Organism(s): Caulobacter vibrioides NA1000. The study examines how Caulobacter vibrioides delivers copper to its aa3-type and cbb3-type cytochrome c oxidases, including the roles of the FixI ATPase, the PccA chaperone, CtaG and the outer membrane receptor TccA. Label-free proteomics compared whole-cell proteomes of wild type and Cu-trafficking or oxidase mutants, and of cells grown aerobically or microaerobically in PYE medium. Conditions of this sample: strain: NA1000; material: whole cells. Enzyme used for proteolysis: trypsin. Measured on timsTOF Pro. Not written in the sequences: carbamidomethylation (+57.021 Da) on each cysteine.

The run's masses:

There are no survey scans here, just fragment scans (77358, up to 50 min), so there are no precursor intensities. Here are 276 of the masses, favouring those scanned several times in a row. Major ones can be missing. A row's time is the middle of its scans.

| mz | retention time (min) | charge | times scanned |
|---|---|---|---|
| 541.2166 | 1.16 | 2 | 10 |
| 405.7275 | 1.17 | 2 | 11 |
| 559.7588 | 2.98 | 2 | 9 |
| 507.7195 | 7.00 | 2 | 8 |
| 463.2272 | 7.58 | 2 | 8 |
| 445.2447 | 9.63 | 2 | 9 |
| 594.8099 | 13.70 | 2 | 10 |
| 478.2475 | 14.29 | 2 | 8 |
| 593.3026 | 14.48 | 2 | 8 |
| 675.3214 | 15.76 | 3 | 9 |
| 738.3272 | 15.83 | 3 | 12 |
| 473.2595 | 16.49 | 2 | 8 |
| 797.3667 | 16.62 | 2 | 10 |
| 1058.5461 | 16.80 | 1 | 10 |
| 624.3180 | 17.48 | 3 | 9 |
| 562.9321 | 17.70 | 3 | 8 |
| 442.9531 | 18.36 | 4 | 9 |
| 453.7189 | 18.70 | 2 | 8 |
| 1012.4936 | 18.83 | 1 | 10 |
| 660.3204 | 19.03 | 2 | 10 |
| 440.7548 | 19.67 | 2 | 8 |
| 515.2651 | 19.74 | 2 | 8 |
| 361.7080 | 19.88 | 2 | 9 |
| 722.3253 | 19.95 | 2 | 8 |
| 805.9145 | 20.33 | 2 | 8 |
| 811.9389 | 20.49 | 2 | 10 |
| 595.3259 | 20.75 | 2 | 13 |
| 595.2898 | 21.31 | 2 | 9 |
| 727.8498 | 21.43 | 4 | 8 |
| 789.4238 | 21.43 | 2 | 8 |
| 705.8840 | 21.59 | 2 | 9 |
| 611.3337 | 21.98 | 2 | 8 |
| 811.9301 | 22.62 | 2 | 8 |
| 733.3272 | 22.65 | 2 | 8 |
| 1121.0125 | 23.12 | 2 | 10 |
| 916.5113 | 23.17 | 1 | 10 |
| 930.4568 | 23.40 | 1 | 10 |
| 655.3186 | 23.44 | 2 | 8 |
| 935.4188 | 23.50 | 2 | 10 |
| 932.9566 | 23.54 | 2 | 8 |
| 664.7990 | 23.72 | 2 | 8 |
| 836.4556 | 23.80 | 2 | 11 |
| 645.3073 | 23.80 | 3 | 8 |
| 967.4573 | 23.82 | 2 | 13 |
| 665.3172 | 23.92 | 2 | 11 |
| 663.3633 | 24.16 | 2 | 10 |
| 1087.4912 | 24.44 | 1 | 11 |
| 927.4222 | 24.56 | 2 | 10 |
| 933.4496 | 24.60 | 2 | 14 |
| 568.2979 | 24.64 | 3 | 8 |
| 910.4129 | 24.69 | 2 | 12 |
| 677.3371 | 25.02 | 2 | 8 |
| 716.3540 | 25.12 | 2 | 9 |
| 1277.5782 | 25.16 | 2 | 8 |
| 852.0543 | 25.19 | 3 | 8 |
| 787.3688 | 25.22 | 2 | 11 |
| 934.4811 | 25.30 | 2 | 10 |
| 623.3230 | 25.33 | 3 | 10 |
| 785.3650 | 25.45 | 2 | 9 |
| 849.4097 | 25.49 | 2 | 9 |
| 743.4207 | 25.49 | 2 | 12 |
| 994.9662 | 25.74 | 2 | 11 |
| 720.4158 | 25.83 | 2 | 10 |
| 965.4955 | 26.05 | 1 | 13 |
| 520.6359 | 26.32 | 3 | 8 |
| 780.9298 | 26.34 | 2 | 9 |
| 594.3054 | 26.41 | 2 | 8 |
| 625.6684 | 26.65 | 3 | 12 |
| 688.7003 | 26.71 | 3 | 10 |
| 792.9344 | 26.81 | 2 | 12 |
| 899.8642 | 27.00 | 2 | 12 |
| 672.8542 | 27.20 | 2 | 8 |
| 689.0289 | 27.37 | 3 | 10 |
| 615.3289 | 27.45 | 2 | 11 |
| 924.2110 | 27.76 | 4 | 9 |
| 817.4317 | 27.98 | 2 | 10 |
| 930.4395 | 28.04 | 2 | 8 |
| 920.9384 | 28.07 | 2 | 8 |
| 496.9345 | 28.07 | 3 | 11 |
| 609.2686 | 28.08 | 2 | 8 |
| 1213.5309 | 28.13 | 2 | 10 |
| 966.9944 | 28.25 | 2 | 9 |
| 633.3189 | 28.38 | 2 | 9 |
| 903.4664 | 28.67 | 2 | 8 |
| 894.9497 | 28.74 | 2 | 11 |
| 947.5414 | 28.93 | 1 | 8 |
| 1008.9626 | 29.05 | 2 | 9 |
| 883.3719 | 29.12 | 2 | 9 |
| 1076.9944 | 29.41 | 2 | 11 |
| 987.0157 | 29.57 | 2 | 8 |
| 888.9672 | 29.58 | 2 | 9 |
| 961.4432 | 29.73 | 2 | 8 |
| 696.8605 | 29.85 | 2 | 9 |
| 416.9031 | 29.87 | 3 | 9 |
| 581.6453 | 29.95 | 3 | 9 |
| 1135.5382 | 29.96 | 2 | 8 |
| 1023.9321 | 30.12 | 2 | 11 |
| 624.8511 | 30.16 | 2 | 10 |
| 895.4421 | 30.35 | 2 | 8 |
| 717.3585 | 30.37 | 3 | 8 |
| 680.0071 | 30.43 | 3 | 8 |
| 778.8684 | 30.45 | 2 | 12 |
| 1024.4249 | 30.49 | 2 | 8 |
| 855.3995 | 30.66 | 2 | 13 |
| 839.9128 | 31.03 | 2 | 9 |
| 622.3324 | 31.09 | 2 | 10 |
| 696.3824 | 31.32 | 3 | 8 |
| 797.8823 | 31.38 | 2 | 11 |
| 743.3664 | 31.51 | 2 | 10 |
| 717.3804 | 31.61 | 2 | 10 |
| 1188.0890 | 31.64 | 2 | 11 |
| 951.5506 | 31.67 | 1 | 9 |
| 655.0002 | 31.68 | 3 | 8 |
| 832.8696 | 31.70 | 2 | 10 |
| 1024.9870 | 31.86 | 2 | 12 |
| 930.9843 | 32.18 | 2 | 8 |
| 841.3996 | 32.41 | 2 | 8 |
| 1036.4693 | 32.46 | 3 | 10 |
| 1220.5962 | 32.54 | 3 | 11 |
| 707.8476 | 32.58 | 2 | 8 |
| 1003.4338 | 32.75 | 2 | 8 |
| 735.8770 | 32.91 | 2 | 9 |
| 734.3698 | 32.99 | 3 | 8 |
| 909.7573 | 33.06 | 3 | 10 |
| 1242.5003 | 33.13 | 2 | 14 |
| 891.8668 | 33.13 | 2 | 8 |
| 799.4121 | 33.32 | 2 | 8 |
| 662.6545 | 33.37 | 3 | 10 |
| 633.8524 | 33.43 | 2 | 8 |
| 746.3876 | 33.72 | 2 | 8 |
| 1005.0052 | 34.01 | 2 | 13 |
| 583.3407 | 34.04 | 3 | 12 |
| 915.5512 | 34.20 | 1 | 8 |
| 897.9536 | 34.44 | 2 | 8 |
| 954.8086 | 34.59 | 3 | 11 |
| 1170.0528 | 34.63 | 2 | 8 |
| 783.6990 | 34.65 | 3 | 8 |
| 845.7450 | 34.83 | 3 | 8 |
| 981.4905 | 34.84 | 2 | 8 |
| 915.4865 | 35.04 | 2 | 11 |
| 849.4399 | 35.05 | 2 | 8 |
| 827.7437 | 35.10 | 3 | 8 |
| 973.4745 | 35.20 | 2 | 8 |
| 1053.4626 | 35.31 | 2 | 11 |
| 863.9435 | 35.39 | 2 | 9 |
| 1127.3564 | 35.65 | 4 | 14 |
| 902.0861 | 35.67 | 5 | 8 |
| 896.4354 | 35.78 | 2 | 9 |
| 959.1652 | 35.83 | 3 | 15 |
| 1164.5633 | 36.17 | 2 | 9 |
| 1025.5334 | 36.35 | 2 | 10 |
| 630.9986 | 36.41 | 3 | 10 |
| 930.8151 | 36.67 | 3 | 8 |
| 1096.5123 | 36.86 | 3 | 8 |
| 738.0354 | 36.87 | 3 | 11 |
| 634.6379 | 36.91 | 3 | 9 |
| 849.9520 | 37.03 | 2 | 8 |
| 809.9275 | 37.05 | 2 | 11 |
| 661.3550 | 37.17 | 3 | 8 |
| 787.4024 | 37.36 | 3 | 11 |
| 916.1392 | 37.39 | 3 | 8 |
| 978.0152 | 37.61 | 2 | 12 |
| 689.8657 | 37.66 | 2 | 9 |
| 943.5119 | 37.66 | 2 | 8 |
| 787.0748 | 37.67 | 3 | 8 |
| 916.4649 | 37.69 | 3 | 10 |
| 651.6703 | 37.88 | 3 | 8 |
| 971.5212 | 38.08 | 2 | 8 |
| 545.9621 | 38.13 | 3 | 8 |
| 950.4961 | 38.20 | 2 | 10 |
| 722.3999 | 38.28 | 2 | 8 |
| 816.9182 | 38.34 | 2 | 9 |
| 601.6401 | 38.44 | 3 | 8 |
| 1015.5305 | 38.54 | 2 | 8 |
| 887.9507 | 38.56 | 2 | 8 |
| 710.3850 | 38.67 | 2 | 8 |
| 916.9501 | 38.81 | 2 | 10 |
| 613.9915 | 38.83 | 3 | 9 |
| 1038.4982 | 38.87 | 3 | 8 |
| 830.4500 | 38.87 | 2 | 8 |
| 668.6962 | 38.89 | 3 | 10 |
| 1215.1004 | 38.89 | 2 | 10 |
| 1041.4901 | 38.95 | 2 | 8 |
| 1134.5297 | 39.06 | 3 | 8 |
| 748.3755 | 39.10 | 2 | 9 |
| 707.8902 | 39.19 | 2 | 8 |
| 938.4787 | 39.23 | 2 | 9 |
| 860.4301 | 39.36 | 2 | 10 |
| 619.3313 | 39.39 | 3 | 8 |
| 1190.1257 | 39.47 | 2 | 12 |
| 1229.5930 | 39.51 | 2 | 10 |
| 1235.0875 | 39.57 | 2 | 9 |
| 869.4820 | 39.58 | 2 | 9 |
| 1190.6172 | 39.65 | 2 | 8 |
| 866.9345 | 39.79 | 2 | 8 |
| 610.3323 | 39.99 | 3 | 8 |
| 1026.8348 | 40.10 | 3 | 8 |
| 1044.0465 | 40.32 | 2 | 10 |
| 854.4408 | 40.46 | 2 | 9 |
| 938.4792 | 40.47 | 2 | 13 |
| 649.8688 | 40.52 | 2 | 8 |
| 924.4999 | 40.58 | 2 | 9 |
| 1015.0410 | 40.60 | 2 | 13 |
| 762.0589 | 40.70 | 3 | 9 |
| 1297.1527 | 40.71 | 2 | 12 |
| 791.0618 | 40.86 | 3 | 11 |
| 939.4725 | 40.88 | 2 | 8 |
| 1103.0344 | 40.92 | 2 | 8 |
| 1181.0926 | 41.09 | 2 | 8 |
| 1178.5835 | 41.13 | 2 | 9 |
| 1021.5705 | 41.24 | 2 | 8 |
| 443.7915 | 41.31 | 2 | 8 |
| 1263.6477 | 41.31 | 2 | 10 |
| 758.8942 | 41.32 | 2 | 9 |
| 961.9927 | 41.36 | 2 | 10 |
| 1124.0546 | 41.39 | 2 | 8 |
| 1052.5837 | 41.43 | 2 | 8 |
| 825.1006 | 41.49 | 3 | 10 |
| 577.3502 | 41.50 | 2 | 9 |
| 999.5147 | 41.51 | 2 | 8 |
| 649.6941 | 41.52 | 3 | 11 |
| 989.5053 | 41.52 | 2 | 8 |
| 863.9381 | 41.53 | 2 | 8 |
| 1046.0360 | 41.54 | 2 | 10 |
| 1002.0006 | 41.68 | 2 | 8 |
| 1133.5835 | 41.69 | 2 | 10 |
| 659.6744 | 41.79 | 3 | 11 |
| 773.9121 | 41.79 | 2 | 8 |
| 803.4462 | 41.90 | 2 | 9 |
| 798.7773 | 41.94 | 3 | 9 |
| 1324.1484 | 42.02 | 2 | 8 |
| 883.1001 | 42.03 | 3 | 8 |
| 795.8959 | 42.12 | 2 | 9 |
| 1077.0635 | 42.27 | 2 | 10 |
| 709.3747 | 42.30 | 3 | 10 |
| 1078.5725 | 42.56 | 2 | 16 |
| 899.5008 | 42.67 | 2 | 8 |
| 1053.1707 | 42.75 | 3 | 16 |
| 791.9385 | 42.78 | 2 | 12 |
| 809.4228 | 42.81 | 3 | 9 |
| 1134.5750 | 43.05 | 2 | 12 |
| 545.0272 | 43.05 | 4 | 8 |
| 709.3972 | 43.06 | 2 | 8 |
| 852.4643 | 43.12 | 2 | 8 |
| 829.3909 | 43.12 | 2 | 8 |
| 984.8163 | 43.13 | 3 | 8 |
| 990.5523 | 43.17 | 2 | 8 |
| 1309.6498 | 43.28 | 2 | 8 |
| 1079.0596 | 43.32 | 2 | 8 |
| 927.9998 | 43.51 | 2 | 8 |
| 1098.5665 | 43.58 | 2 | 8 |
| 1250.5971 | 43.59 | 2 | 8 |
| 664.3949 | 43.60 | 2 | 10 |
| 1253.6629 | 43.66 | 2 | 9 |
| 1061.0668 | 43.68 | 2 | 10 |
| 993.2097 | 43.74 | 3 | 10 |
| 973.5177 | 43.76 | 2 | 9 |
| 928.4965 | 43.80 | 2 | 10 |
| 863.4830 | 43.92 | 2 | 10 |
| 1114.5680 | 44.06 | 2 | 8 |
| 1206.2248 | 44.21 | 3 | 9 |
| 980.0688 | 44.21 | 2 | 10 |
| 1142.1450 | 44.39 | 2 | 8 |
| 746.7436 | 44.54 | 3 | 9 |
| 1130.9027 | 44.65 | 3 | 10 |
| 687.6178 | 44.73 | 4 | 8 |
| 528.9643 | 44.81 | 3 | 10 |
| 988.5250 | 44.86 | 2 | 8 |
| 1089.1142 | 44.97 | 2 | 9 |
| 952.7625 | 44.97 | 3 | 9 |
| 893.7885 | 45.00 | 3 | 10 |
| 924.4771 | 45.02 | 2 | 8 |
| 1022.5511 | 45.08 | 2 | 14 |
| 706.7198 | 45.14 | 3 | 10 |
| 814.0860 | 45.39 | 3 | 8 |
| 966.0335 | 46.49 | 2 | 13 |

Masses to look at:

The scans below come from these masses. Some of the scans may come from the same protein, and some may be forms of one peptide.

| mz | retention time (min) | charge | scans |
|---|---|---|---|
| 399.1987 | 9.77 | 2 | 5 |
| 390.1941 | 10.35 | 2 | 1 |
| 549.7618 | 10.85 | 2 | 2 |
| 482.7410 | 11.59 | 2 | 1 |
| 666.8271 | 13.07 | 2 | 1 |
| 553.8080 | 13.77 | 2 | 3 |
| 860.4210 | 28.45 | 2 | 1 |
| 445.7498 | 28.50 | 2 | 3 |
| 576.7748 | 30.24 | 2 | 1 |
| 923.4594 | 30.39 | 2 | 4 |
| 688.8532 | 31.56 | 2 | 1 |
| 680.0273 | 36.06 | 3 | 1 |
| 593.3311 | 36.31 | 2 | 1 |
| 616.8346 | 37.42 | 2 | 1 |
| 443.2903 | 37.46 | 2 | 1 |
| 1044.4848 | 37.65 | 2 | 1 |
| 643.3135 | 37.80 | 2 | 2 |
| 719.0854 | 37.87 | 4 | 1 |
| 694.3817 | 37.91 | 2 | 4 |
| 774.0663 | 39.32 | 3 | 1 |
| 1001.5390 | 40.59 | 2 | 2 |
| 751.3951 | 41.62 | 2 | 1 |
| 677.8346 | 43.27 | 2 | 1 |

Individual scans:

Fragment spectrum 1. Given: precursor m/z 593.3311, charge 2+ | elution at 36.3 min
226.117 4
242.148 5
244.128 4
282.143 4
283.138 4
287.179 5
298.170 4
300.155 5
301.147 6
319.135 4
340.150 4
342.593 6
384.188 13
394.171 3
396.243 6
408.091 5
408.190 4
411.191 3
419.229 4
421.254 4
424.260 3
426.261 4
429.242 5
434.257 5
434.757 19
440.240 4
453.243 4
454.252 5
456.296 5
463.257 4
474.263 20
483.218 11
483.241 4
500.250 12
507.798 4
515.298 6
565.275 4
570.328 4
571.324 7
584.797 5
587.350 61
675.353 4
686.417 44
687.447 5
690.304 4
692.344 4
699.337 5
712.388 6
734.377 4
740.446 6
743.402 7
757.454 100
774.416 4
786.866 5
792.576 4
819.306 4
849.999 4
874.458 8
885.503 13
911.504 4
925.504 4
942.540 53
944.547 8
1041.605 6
Peptide candidates:
* GSVGQAVLGELR, probability 99%
Protein: Long-chain-fatty-acid--CoA ligase (CCNA_00993, A0A0H3C678)
Fragment matches: y(4) at 474.263, y(5) at 587.350, y(6) at 686.417, y(7) at 757.454, y(8) at 885.503, y(9) at 942.540, y(10) at 1041.605, b(3) at 244.128, b(4) at 301.147, b(6) at 500.250, b(8) at 712.388, y(5)-NH3 at 570.328, y(8)-H2O++ at 434.257, y(9)-NH3 at 925.504, y(9)-NH3++ at 463.257, b(3)-H2O at 226.117, b(4)-H2O at 283.138, b(5)-H2O at 411.191, b(6)-NH3 at 483.218, int(LGE-H2O) at 282.143, int(LGE) at 300.155

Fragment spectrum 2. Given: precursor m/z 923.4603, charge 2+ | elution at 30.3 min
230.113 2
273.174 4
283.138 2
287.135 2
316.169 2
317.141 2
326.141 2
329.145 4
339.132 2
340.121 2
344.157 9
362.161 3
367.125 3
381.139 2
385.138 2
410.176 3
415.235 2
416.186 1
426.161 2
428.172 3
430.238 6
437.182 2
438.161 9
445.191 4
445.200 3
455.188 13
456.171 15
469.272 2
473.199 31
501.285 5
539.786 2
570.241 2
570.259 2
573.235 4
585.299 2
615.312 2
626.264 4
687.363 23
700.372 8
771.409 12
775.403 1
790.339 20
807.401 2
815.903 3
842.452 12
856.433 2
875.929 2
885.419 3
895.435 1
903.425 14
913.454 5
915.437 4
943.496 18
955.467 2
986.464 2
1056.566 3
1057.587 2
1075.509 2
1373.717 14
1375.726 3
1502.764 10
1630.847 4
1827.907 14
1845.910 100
Peptide candidates:
* GSAQEPGYLTAAQAASAPR, probability 99%
Protein: TonB-dependent receptor (CCNA_01859, A0A0H3C8C8)
Fragment matches: y(4) at 430.238, y(5) at 501.285, y(7) at 700.372, y(8) at 771.409, y(9) at 842.452, y(10) at 943.496, y(11) at 1056.566, y(14) at 1373.717, y(14)++ at 687.363, y(15) at 1502.764, y(16) at 1630.847, y(16)++ at 815.903, b(4) at 344.157, b(5) at 473.199, b(6) at 570.259, b(8) at 790.339, b(9) at 903.425, b(11) at 1075.509, y(16)-NH3++ at 807.401, b(4)-H2O at 326.141, b(5)-H2O at 455.188, b(5)-NH3 at 456.171, b(9)-H2O at 885.419, b(10)-H2O at 986.464, precursor at 1845.910, int(AAS) at 230.113, int(SAQ) at 287.135, int(AQE) at 329.145

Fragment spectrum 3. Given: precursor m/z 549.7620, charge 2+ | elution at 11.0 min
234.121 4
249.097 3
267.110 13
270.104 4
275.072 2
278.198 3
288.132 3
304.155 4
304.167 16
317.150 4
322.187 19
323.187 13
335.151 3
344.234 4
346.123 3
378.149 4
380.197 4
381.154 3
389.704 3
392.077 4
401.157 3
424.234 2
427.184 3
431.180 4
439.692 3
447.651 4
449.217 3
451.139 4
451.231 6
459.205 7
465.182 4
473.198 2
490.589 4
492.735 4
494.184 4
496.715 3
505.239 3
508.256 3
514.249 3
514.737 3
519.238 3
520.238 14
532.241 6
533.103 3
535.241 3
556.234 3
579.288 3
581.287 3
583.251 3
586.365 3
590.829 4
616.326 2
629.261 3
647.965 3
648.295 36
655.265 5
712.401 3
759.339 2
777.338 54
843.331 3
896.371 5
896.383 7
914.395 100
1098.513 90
Peptide candidates:
* AIHEGASEER, probability 99%
Protein: DUF1178 domain-containing protein (CCNA_00870, A0A0H3C6Q1)
Fragment matches: y(2) at 304.167, y(4) at 520.238, y(6) at 648.295, y(7) at 777.338, y(8) at 914.395, y(9)++ at 514.249, b(3) at 322.187, b(4) at 451.231, b(5) at 508.256, b(6) at 579.288, y(7)-H2O at 759.339, y(8)-H2O at 896.383, y(9)-H2O++ at 505.239, precursor at 1098.513, int(HE-H2O) at 249.097, int(HE) at 267.110, int(SEE) at 346.123, int(IHE) at 380.197

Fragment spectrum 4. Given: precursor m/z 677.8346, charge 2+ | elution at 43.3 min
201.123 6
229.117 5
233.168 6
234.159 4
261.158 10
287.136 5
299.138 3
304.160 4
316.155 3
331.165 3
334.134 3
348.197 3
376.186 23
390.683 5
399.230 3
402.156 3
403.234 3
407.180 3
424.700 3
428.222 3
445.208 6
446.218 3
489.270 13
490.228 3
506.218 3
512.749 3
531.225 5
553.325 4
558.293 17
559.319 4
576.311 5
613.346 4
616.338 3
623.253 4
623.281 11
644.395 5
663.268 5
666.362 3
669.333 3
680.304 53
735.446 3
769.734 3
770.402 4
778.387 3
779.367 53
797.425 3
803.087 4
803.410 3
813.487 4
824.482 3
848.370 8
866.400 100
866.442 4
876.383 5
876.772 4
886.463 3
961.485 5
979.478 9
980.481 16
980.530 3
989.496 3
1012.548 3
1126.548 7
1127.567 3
Peptide candidates:
* DLFLSVGGFDER, probability 99%
Protein: Glycosyltransferase (CCNA_03747, A0A0H3CCD2)
Fragment matches: y(2) at 304.160, y(5) at 623.281, y(6) at 680.304, y(7) at 779.367, y(8) at 866.400, y(9) at 979.478, y(10) at 1126.548, b(2) at 229.117, b(3) at 376.186, b(4) at 489.270, b(5) at 576.311, y(2)-NH3 at 287.136, y(3)-NH3 at 402.156, y(6)-NH3 at 663.268, y(8)-H2O++ at 424.700, y(9)-H2O at 961.485, b(5)-H2O at 558.293, a(2) at 201.123, a(3) at 348.197, precursor-NH3++ at 669.333, int(LF) at 261.158

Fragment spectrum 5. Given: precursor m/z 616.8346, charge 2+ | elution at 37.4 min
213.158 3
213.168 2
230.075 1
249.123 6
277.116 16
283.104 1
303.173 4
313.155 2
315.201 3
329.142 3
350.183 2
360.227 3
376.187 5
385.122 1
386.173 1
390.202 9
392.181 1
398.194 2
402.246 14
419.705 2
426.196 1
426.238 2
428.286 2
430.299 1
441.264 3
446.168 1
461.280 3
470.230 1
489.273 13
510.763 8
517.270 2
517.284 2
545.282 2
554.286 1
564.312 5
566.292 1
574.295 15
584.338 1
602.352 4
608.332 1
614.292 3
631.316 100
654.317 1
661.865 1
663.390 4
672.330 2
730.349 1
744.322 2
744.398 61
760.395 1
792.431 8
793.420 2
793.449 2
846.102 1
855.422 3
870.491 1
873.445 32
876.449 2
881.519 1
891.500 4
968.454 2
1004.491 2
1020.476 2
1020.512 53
Peptide candidates:
* LVFEIGGDVQR, probability 99%
Protein: TonB-dependent receptor (CCNA_01859, A0A0H3C8C8)
Fragment matches: y(2) at 303.173, y(3) at 402.246, y(4) at 517.270, y(5) at 574.295, y(6) at 631.316, y(7) at 744.398, y(8) at 873.445, y(9) at 1020.512, y(9)++ at 510.763, b(2) at 213.158, b(3) at 360.227, b(4) at 489.273, b(5) at 602.352, y(6)-NH3 at 614.292, y(8)-H2O at 855.422, b(5)-H2O at 584.338, precursor-NH3++ at 608.332, int(GGD) at 230.075, int(FE-CO) at 249.123, int(FE) at 277.116, int(VFE) at 376.187, int(FEI) at 390.202

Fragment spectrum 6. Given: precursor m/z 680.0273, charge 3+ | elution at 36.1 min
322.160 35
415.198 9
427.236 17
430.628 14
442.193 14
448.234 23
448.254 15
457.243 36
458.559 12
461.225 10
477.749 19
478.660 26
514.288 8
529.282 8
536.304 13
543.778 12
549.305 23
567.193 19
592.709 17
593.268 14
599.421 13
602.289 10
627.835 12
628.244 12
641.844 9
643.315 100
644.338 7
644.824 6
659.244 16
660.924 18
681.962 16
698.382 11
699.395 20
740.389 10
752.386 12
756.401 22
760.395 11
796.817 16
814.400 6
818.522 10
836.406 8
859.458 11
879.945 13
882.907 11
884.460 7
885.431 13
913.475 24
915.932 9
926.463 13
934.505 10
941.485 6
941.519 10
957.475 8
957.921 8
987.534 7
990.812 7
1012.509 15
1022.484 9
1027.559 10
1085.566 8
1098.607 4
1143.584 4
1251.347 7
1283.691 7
Peptide candidates:
* RLEEGLSQLAGQIPGGDAAR, probability 90%
Protein: Polyhydroxyalkanoic acid system protein (CCNA_03213, A0A0H3CCJ7)
Fragment matches: y(7) at 643.315, y(7)++ at 322.160, y(8) at 756.401, y(9) at 884.460, y(10) at 941.485, y(11) at 1012.509, b(6) at 698.382, b(8) at 913.475, b(8)++ at 457.243, b(10)++ at 549.305, b(12)++ at 641.844, y(4)-NH3 at 415.198, b(8)-H2O++ at 448.234

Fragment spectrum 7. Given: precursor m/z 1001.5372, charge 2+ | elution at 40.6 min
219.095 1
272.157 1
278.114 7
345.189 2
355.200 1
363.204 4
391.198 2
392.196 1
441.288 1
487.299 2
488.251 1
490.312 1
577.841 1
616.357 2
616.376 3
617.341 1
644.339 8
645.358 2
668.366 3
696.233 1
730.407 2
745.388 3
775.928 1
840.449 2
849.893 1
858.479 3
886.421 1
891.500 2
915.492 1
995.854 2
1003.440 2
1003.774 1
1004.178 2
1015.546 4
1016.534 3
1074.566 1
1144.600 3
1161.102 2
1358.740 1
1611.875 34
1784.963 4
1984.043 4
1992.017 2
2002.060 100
Peptide candidates:
* GYGLPGVTIGASQANGALDLK, probability 99%
Protein: PF03932 family protein CutC (cutC, B8GZC1)
Fragment matches: y(6) at 616.357, y(7) at 730.407, y(10) at 1016.534, y(12) at 1144.600, y(14) at 1358.740, y(17) at 1611.875, y(19)++ at 891.500, b(3) at 278.114, b(4) at 391.198, b(5) at 488.251, b(7) at 644.339, b(8) at 745.388, b(9) at 858.479, b(10) at 915.492, b(9)-H2O at 840.449, a(4) at 363.204, precursor at 2002.060, int(PGVT) at 355.200

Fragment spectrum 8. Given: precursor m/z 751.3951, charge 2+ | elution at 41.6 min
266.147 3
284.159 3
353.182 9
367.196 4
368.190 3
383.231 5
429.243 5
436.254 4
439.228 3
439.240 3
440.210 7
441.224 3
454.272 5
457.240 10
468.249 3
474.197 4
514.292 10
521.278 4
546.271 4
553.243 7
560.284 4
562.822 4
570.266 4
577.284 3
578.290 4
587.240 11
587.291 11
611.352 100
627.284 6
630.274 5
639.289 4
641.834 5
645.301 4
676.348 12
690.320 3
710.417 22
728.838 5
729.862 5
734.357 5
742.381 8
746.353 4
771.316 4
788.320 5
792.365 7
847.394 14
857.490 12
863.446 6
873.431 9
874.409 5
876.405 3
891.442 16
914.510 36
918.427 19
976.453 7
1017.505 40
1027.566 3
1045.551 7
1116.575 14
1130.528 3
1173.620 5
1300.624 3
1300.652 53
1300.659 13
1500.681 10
Peptide candidates:
* SQLGAMGFVPPELR, probability 99%
Protein: PF03932 family protein CutC (cutC, B8GZC1)
Fragment matches: y(4) at 514.292, y(5) at 611.352, y(6) at 710.417, y(7) at 857.490, y(7)++ at 429.243, y(8) at 914.510, y(9) at 1045.551, y(10) at 1116.575, y(11) at 1173.620, b(5) at 457.240, b(7) at 645.301, b(8) at 792.365, b(9) at 891.442, b(4)-H2O at 368.190, b(5)-H2O at 439.228, b(5)-NH3 at 440.210, b(6)-H2O at 570.266, b(7)-H2O at 627.284, b(9)-H2O at 873.431, b(9)-NH3 at 874.409, a(9) at 863.446, precursor-H2O++ at 742.381

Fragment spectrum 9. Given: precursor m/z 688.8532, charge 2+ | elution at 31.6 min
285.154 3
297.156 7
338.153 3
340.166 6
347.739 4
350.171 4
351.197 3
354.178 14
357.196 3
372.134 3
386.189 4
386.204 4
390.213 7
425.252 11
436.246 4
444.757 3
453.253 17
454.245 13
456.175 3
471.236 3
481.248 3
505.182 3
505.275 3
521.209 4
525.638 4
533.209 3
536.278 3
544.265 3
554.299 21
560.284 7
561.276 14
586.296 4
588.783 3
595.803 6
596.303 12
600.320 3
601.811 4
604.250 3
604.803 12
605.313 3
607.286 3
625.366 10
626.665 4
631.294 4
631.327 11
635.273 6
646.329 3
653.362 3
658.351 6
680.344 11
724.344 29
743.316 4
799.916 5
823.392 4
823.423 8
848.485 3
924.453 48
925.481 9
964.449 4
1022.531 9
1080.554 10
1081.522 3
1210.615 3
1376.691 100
Peptide candidates:
* PAQGVTVYGNWGK, probability 99%
Protein: TonB-dependent receptor (CCNA_01859, A0A0H3C8C8)
Fragment matches: y(3) at 390.213, y(5) at 561.276, y(6) at 724.344, y(7) at 823.423, y(8) at 924.453, y(10) at 1080.554, y(11)++ at 604.803, b(3) at 297.156, b(4) at 354.178, b(5) at 453.253, b(6) at 554.299, b(7) at 653.362, y(11)-H2O++ at 595.803, y(11)-NH3++ at 596.303, y(12)-H2O++ at 631.327, b(6)-H2O at 536.278, a(5) at 425.252, a(7) at 625.366, precursor-NH3++ at 680.344, precursor at 1376.691, int(QGV) at 285.154, int(QGVT) at 386.204

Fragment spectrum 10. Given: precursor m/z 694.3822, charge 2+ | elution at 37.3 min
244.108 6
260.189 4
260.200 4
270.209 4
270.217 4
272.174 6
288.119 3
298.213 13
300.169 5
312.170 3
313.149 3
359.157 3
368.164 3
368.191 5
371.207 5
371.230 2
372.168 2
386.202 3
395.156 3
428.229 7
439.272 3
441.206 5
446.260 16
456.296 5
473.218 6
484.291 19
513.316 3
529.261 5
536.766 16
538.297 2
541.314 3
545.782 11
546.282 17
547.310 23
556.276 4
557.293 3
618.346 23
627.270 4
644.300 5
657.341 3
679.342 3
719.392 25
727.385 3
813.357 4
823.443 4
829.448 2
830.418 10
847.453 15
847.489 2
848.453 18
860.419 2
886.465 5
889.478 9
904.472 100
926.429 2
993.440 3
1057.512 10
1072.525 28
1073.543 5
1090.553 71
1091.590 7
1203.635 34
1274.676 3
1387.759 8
Peptide candidates:
* LAIWGQTATGELK, probability 99%
Protein: TonB-dependent receptor (CCNA_01859, A0A0H3C8C8)
Fragment matches: y(2) at 260.200, y(4) at 446.260, y(5) at 547.310, y(6) at 618.346, y(7) at 719.392, y(8) at 847.453, y(9) at 904.472, y(10) at 1090.553, y(10)++ at 545.782, y(11) at 1203.635, y(12) at 1274.676, b(3) at 298.213, b(4) at 484.291, b(5) at 541.314, y(3)-H2O at 371.230, y(8)-H2O at 829.448, y(8)-NH3 at 830.418, y(9)-H2O at 886.465, b(8)-H2O at 823.443, a(3) at 270.217, a(4) at 456.296, a(5) at 513.316, precursor at 1387.759, int(WG) at 244.108, int(IW-CO) at 272.174, int(TGE) at 288.119, int(IW) at 300.169, int(ATGE) at 359.157, int(AIW) at 371.207, int(WGQ) at 372.168, int(AIWG) at 428.229, int(WGQT) at 473.218

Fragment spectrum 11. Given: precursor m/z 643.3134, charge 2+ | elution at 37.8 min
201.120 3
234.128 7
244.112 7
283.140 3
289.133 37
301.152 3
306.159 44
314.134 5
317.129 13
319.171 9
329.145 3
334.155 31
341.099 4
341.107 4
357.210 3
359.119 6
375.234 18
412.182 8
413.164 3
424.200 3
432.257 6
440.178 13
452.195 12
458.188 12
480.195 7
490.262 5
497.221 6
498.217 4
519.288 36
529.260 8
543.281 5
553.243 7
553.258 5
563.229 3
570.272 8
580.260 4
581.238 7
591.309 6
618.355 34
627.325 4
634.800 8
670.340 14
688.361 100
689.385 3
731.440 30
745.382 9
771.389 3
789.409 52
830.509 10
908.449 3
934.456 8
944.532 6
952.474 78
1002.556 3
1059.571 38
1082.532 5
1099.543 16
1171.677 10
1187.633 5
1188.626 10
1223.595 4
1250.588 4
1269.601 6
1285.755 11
Peptide candidates:
* WFYTPTDSLR, probability 99%
Protein: TonB-dependent receptor (CCNA_01859, A0A0H3C8C8)
Fragment matches: y(3) at 375.234, y(4) at 490.262, y(5) at 591.309, y(6) at 688.361, y(7) at 789.409, y(8) at 952.474, y(9) at 1099.543, b(2) at 334.155, b(3) at 497.221, y(8)-H2O at 934.456, b(4)-H2O at 580.260, a(2) at 306.159, precursor-NH3++ at 634.800, int(PTD) at 314.134

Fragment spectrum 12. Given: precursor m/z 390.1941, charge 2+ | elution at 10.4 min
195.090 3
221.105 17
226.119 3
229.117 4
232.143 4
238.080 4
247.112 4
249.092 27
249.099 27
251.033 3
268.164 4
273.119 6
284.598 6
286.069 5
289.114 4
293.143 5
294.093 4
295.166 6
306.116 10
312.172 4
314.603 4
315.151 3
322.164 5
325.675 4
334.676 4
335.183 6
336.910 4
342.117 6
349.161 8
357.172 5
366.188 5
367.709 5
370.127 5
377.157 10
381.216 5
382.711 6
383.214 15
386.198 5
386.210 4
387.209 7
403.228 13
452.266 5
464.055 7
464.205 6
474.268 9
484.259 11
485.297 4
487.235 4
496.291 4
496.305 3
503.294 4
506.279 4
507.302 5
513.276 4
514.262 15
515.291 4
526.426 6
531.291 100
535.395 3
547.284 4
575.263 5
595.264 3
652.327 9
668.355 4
Peptide candidates:
* (-18.01)-EHGALDR, probability 90%
Protein: TonB-dependent receptor (CCNA_01859, A0A0H3C8C8)
Fragment matches: y(3) at 403.228, y(4) at 474.268, y(5) at 531.291, y(6) at 668.355, y(6)++ at 334.676, b(2) at 249.099, b(3) at 306.116, b(4) at 377.157, y(2)-NH3 at 273.119, y(3)-NH3 at 386.198, y(5)-H2O at 513.276, y(5)-NH3 at 514.262, y(6)-H2O++ at 325.675, a(2) at 221.105, a(4) at 349.161, int(HG) at 195.090, int(LD) at 229.117

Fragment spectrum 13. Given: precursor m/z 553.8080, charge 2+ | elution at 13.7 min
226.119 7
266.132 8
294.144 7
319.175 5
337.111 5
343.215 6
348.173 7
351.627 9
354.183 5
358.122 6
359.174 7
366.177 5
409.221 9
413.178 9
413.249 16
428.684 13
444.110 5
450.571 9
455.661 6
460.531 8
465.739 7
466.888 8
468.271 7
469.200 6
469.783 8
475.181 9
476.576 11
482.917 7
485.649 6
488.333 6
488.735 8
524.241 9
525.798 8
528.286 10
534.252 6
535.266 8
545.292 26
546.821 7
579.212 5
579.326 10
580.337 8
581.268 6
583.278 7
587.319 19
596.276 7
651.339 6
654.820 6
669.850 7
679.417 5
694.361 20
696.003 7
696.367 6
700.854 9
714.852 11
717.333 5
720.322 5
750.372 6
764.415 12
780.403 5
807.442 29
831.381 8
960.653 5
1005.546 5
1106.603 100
Peptide candidates:
* GNKIDHVPAR, probability 99%
Protein: TonB-dependent receptor (CCNA_01859, A0A0H3C8C8)
Fragment matches: y(3) at 343.215, y(5) at 579.326, y(6) at 694.361, y(7) at 807.442, y(8)++ at 468.271, b(4) at 413.249, b(5) at 528.286, b(7) at 764.415, precursor-NH3++ at 545.292, precursor at 1106.603, int(IDH) at 366.177

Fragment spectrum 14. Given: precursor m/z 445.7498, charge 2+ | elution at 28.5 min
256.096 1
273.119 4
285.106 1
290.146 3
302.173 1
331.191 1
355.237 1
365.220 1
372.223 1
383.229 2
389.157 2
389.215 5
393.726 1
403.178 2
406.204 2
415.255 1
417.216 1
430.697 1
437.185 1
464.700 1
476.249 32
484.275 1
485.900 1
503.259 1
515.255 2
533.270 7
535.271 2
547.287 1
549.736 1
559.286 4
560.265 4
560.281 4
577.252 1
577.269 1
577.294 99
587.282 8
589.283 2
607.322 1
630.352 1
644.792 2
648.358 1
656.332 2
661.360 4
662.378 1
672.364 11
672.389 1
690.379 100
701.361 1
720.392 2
Peptide candidates:
* SLLTSVDR, probability 99%
Protein: TonB-dependent receptor (CCNA_01859, A0A0H3C8C8)
Fragment matches: y(2) at 290.146, y(3) at 389.215, y(4) at 476.249, y(5) at 577.294, y(6) at 690.379, b(4) at 415.255, y(2)-NH3 at 273.119, y(5)-H2O at 559.286, y(5)-NH3 at 560.265, y(6)-H2O at 672.364, y(7)-NH3++ at 393.726, b(5)-H2O at 484.275, int(LTS) at 302.173

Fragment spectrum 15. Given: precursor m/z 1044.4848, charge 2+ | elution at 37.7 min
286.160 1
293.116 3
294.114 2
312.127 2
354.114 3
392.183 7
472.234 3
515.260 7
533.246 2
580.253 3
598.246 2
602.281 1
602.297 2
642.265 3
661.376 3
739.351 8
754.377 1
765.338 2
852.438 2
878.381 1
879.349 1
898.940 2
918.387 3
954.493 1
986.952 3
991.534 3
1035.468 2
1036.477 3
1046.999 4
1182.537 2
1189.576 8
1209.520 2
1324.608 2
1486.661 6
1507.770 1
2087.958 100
Peptide candidates:
* EYVWWDGAQTLHSPADGR, probability 90%
Protein: TonB-dependent receptor (CCNA_01859, A0A0H3C8C8)
Fragment matches: y(5) at 515.260, y(6) at 602.297, y(7) at 739.351, y(8) at 852.438, y(13) at 1324.608, b(2) at 293.116, b(3) at 392.183, b(12) at 1486.661, b(7)-H2O at 918.387, precursor-H2O++ at 1035.468, precursor at 2087.958, int(VWW) at 472.234

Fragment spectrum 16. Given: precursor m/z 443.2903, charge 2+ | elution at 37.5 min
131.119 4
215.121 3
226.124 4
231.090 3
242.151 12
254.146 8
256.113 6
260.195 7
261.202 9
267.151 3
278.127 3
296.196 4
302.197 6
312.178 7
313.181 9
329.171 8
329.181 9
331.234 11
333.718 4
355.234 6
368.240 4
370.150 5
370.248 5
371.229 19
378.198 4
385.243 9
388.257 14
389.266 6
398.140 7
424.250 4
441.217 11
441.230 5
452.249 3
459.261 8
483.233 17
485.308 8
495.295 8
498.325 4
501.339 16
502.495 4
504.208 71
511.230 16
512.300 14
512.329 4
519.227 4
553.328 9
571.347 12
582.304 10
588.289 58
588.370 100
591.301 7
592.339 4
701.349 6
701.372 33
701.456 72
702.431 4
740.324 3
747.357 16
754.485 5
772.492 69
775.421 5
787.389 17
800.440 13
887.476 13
Peptide candidates:
* LALSLQIK, probability 99%
Protein: TonB-dependent receptor (CCNA_01859, A0A0H3C8C8)
Fragment matches: y(2) at 260.195, y(3) at 388.257, y(4) at 501.339, y(5) at 588.370, y(6) at 701.456, y(7) at 772.492, b(4) at 385.243, b(5) at 498.325, y(3)-NH3 at 371.229, y(5)-NH3 at 571.347, y(7)-H2O at 754.485, int(SLQ) at 329.181, int(LQI) at 355.234
Looks chimeric with: WGGGGIVLFEHR (3+, m/z 443.23): y(2) at 312.178, y(3) at 441.217, y(4) at 588.289, y(5) at 701.372, y(6) at 800.440, b(9) at 887.476

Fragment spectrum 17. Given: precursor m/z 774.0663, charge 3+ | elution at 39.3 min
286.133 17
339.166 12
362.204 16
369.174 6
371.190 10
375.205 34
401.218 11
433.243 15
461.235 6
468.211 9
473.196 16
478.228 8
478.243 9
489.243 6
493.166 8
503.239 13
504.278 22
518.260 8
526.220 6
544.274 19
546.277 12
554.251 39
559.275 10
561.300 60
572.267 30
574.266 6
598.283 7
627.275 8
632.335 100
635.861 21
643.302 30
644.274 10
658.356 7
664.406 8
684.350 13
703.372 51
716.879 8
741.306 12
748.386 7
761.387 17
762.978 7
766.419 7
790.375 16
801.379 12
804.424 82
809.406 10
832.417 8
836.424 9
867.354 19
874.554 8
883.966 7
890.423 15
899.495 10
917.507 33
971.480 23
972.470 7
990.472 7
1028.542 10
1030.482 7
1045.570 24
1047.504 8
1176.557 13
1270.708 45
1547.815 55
Peptide candidates:
* ASQEGVAFTVGEVQITAAGAAGSAK, probability 99%
Protein: TonB-dependent receptor (CCNA_01859, A0A0H3C8C8)
Fragment matches: y(4) at 362.204, y(5) at 433.243, y(6) at 504.278, y(7) at 561.300, y(8) at 632.335, y(9) at 703.372, y(10) at 804.424, y(11) at 917.507, y(12) at 1045.570, b(5) at 473.196, b(6) at 572.267, b(7) at 643.302, b(8) at 790.375, b(10) at 990.472, b(11) at 1047.504, b(12) at 1176.557, y(7)-NH3 at 544.274, y(11)-H2O at 899.495, y(12)-NH3 at 1028.542, b(6)-H2O at 554.251, b(10)-H2O at 972.470, b(11)-NH3 at 1030.482, int(GVAF) at 375.205

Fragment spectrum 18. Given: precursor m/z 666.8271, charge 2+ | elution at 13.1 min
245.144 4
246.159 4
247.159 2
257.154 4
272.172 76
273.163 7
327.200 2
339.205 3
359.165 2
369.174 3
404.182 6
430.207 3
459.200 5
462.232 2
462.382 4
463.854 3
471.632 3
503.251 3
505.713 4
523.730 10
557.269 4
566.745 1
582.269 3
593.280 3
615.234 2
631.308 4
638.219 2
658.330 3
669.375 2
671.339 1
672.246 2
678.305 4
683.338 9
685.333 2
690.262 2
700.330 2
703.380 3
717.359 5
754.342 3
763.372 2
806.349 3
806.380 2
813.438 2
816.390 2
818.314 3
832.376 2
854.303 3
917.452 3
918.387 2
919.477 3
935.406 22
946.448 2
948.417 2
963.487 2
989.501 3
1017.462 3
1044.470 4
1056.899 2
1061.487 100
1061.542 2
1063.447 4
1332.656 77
Peptide candidates:
* TQTVSDASRDPR, probability 55%
Protein: Transporter, major facilitator superfamily SucD (CCNA_01191, A0A0H3C8V4), if the peptide is right
Fragment matches: y(2) at 272.172, y(7) at 816.390, b(9) at 946.448, b(10) at 1061.487, b(10)-NH3 at 1044.470, precursor at 1332.656, int(SRD) at 359.165, int(DASR) at 430.207

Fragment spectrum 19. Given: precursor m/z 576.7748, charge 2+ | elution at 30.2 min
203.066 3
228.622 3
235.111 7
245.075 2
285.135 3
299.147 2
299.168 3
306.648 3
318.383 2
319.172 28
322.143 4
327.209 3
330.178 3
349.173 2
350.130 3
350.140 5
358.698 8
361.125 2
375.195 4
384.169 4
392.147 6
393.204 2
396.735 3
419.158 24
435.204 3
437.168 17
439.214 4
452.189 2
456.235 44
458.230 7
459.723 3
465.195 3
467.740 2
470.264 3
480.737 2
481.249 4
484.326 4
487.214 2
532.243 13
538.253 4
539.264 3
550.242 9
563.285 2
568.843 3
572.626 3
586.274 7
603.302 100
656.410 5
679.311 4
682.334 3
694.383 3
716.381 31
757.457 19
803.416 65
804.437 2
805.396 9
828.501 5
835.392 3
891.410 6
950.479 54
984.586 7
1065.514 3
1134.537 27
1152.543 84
Peptide candidates:
* SDFSIFHGSR, probability 99%
Protein: Glycosyltransferase (CCNA_03747, A0A0H3CCD2)
Fragment matches: y(3) at 319.172, y(4) at 456.235, y(5) at 603.302, y(6) at 716.381, y(6)++ at 358.698, y(7) at 803.416, y(8) at 950.479, y(9) at 1065.514, b(2) at 203.066, b(3) at 350.130, b(4) at 437.168, b(5) at 550.242, b(8) at 891.410, y(4)-NH3 at 439.214, y(5)-NH3 at 586.274, y(7)-H2O++ at 393.204, b(4)-H2O at 419.158, b(5)-H2O at 532.243, b(6)-H2O at 679.311, a(3) at 322.143, precursor at 1152.543, int(FH) at 285.135

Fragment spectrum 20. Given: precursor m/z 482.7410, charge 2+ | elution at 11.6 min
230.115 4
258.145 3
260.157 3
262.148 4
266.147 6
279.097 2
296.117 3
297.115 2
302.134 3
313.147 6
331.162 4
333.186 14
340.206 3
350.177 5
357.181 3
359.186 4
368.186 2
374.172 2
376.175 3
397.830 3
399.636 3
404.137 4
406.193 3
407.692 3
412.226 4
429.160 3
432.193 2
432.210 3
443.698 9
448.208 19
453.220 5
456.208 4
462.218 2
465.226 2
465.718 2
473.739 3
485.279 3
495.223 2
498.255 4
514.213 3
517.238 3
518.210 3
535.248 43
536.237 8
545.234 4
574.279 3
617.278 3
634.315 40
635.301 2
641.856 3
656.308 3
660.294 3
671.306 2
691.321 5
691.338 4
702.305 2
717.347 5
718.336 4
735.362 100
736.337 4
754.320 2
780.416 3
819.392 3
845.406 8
Peptide candidates:
* TQTVSDASR, probability 99%
Protein: Transporter, major facilitator superfamily SucD (CCNA_01191, A0A0H3C8V4)
Fragment matches: y(2) at 262.148, y(3) at 333.186, y(4) at 448.208, y(5) at 535.248, y(6) at 634.315, y(7) at 735.362, y(7)++ at 368.186, y(8)++ at 432.210, b(2) at 230.115, b(3) at 331.162, y(5)-H2O at 517.238, y(5)-NH3 at 518.210, y(6)-NH3 at 617.278, y(7)-H2O at 717.347, y(7)-NH3 at 718.336, y(7)-H2O++ at 359.186, y(8)-H2O at 845.406, b(3)-H2O at 313.147, b(4)-H2O at 412.226, precursor-H2O++ at 473.739, int(VSD) at 302.134

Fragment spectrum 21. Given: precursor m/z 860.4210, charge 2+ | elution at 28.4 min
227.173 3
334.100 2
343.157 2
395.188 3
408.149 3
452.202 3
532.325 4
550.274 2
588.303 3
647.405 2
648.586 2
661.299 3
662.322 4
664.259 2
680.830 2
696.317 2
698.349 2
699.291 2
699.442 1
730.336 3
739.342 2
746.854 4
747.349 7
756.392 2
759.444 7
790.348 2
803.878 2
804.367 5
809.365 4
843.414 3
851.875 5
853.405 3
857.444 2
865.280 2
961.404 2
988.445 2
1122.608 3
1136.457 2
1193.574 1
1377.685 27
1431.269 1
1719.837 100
Peptide candidates:
* LNDPSGDFDNLGATKR, probability 90%
Protein: TonB-dependent receptor (CCNA_01859, A0A0H3C8C8)
Fragment matches: y(5) at 532.325, y(7) at 759.444, y(11) at 1193.574, y(13) at 1377.685, y(14)++ at 746.854, y(15)++ at 803.878, b(3) at 343.157, b(7) at 699.291, b(9) at 961.404, y(8)-NH3 at 857.444, y(11)-H2O++ at 588.303, y(13)-NH3++ at 680.830, precursor at 1719.837

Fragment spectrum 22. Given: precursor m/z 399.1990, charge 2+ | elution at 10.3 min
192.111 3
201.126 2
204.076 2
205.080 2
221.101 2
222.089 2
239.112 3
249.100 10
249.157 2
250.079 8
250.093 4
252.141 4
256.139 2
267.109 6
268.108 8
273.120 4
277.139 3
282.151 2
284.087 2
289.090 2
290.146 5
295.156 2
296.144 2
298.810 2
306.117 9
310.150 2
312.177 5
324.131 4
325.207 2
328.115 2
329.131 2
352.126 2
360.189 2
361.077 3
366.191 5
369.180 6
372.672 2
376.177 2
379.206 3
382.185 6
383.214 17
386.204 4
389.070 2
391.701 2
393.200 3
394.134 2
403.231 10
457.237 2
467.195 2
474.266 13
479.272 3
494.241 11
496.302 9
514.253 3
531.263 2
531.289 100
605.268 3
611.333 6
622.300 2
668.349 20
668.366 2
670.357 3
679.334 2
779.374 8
Against scan 12, this peptide measures about 18.01 Da heavier. The peaks in common include that scan's y(3), y(4), y(5) and y(6). Shifted by that mass: that scan's b(2) to 267.109, b(3) to 324.131.
Peptide candidates:
* EHGALDR, probability 99%
Protein: TonB-dependent receptor (CCNA_01859, A0A0H3C8C8)
Fragment matches: y(2) at 290.146, y(3) at 403.231, y(4) at 474.266, y(5) at 531.289, y(6) at 668.349, b(2) at 267.109, b(3) at 324.131, y(2)-NH3 at 273.120, y(3)-NH3 at 386.204, y(4)-NH3 at 457.237, b(2)-H2O at 249.100, b(3)-H2O at 306.117, b(6)-H2O at 605.268, a(2) at 239.112

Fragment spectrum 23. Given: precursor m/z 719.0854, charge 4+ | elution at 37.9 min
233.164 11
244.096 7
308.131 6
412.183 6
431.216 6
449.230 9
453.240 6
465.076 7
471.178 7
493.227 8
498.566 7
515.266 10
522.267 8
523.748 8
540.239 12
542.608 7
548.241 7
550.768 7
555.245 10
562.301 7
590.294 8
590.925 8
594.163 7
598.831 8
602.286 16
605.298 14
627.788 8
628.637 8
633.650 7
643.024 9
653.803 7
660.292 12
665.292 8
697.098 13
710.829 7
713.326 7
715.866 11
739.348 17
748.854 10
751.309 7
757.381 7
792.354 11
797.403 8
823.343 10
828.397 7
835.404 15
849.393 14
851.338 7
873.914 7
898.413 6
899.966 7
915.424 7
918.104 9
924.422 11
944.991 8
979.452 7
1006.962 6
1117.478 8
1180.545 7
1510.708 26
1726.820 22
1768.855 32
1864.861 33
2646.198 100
Against scan 15, this peptide measures about 785.36 Da heavier. Recurring here: scan 15's y(5), y(6) and y(7).
Peptide candidates:
* NLTDADREYVWWDGAQTLHSPADGR, probability 90%
Protein: TonB-dependent receptor (CCNA_01859, A0A0H3C8C8)
Fragment matches: y(5) at 515.266, y(6) at 602.286, y(7) at 739.348, y(12)++ at 605.298, y(14) at 1510.708, y(16)++ at 898.413, y(23) at 2646.198, b(8) at 915.424, y(8)-NH3 at 835.404, y(13)-H2O++ at 653.803

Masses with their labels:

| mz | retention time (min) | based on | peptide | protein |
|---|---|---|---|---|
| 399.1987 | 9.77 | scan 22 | EHGALDR | TonB-dependent receptor (A0A0H3C8C8) |
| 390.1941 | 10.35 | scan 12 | (-18.01)-EHGALDR | TonB-dependent receptor (A0A0H3C8C8) |
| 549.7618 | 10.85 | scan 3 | AIHEGASEER | DUF1178 domain-containing protein (A0A0H3C6Q1) |
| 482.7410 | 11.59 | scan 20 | TQTVSDASR | Transporter, major facilitator superfamily SucD (A0A0H3C8V4) |
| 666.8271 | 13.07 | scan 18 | TQTVSDASRDPR (uncertain) | Transporter, major facilitator superfamily SucD (A0A0H3C8V4), if the peptide is right |
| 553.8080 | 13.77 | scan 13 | GNKIDHVPAR | TonB-dependent receptor (A0A0H3C8C8) |
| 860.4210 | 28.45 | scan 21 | LNDPSGDFDNLGATKR | TonB-dependent receptor (A0A0H3C8C8) |
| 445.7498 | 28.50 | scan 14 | SLLTSVDR | TonB-dependent receptor (A0A0H3C8C8) |
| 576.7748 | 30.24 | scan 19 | SDFSIFHGSR | Glycosyltransferase (A0A0H3CCD2) |
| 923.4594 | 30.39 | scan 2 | GSAQEPGYLTAAQAASAPR | TonB-dependent receptor (A0A0H3C8C8) |
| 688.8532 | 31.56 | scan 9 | PAQGVTVYGNWGK | TonB-dependent receptor (A0A0H3C8C8) |
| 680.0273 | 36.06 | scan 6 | RLEEGLSQLAGQIPGGDAAR | Polyhydroxyalkanoic acid system protein (A0A0H3CCJ7) |
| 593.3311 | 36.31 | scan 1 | GSVGQAVLGELR | Long-chain-fatty-acid--CoA ligase (A0A0H3C678) |
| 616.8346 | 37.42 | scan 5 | LVFEIGGDVQR | TonB-dependent receptor (A0A0H3C8C8) |
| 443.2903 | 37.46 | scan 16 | LALSLQIK | TonB-dependent receptor (A0A0H3C8C8) |
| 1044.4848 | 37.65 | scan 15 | EYVWWDGAQTLHSPADGR | TonB-dependent receptor (A0A0H3C8C8) |
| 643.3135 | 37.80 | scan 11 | WFYTPTDSLR | TonB-dependent receptor (A0A0H3C8C8) |
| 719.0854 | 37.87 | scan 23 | NLTDADREYVWWDGAQTLHSPADGR | TonB-dependent receptor (A0A0H3C8C8) |
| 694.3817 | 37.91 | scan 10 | LAIWGQTATGELK | TonB-dependent receptor (A0A0H3C8C8) |
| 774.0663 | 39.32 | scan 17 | ASQEGVAFTVGEVQITAAGAAGSAK | TonB-dependent receptor (A0A0H3C8C8) |
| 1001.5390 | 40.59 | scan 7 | GYGLPGVTIGASQANGALDLK | cutC |
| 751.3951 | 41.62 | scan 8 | SQLGAMGFVPPELR | cutC |
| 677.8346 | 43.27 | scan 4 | DLFLSVGGFDER | Glycosyltransferase (A0A0H3CCD2) |

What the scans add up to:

- Scans 2, 5, 9, 10, 11, 12, 13, 14, 15, 16, 17, 21, 22 and 23: 13 peptides of TonB-dependent receptor (CCNA_01859, A0A0H3C8C8). These scans cover residues 30-62, 216-222, 229-238, 248-266, 349-359, 445-457, 501-513, 516-531, 571-580 and 635-667 of its 677 residues.
- Scans 4 and 19: 2 peptides of Glycosyltransferase (CCNA_03747, A0A0H3CCD2). These scans cover residues 180-191 and 232-241 of its 341 residues.
- Scans 7 and 8: 2 peptides of PF03932 family protein CutC (cutC, B8GZC1). These scans cover residues 87-107 and 215-228 of its 245 residues.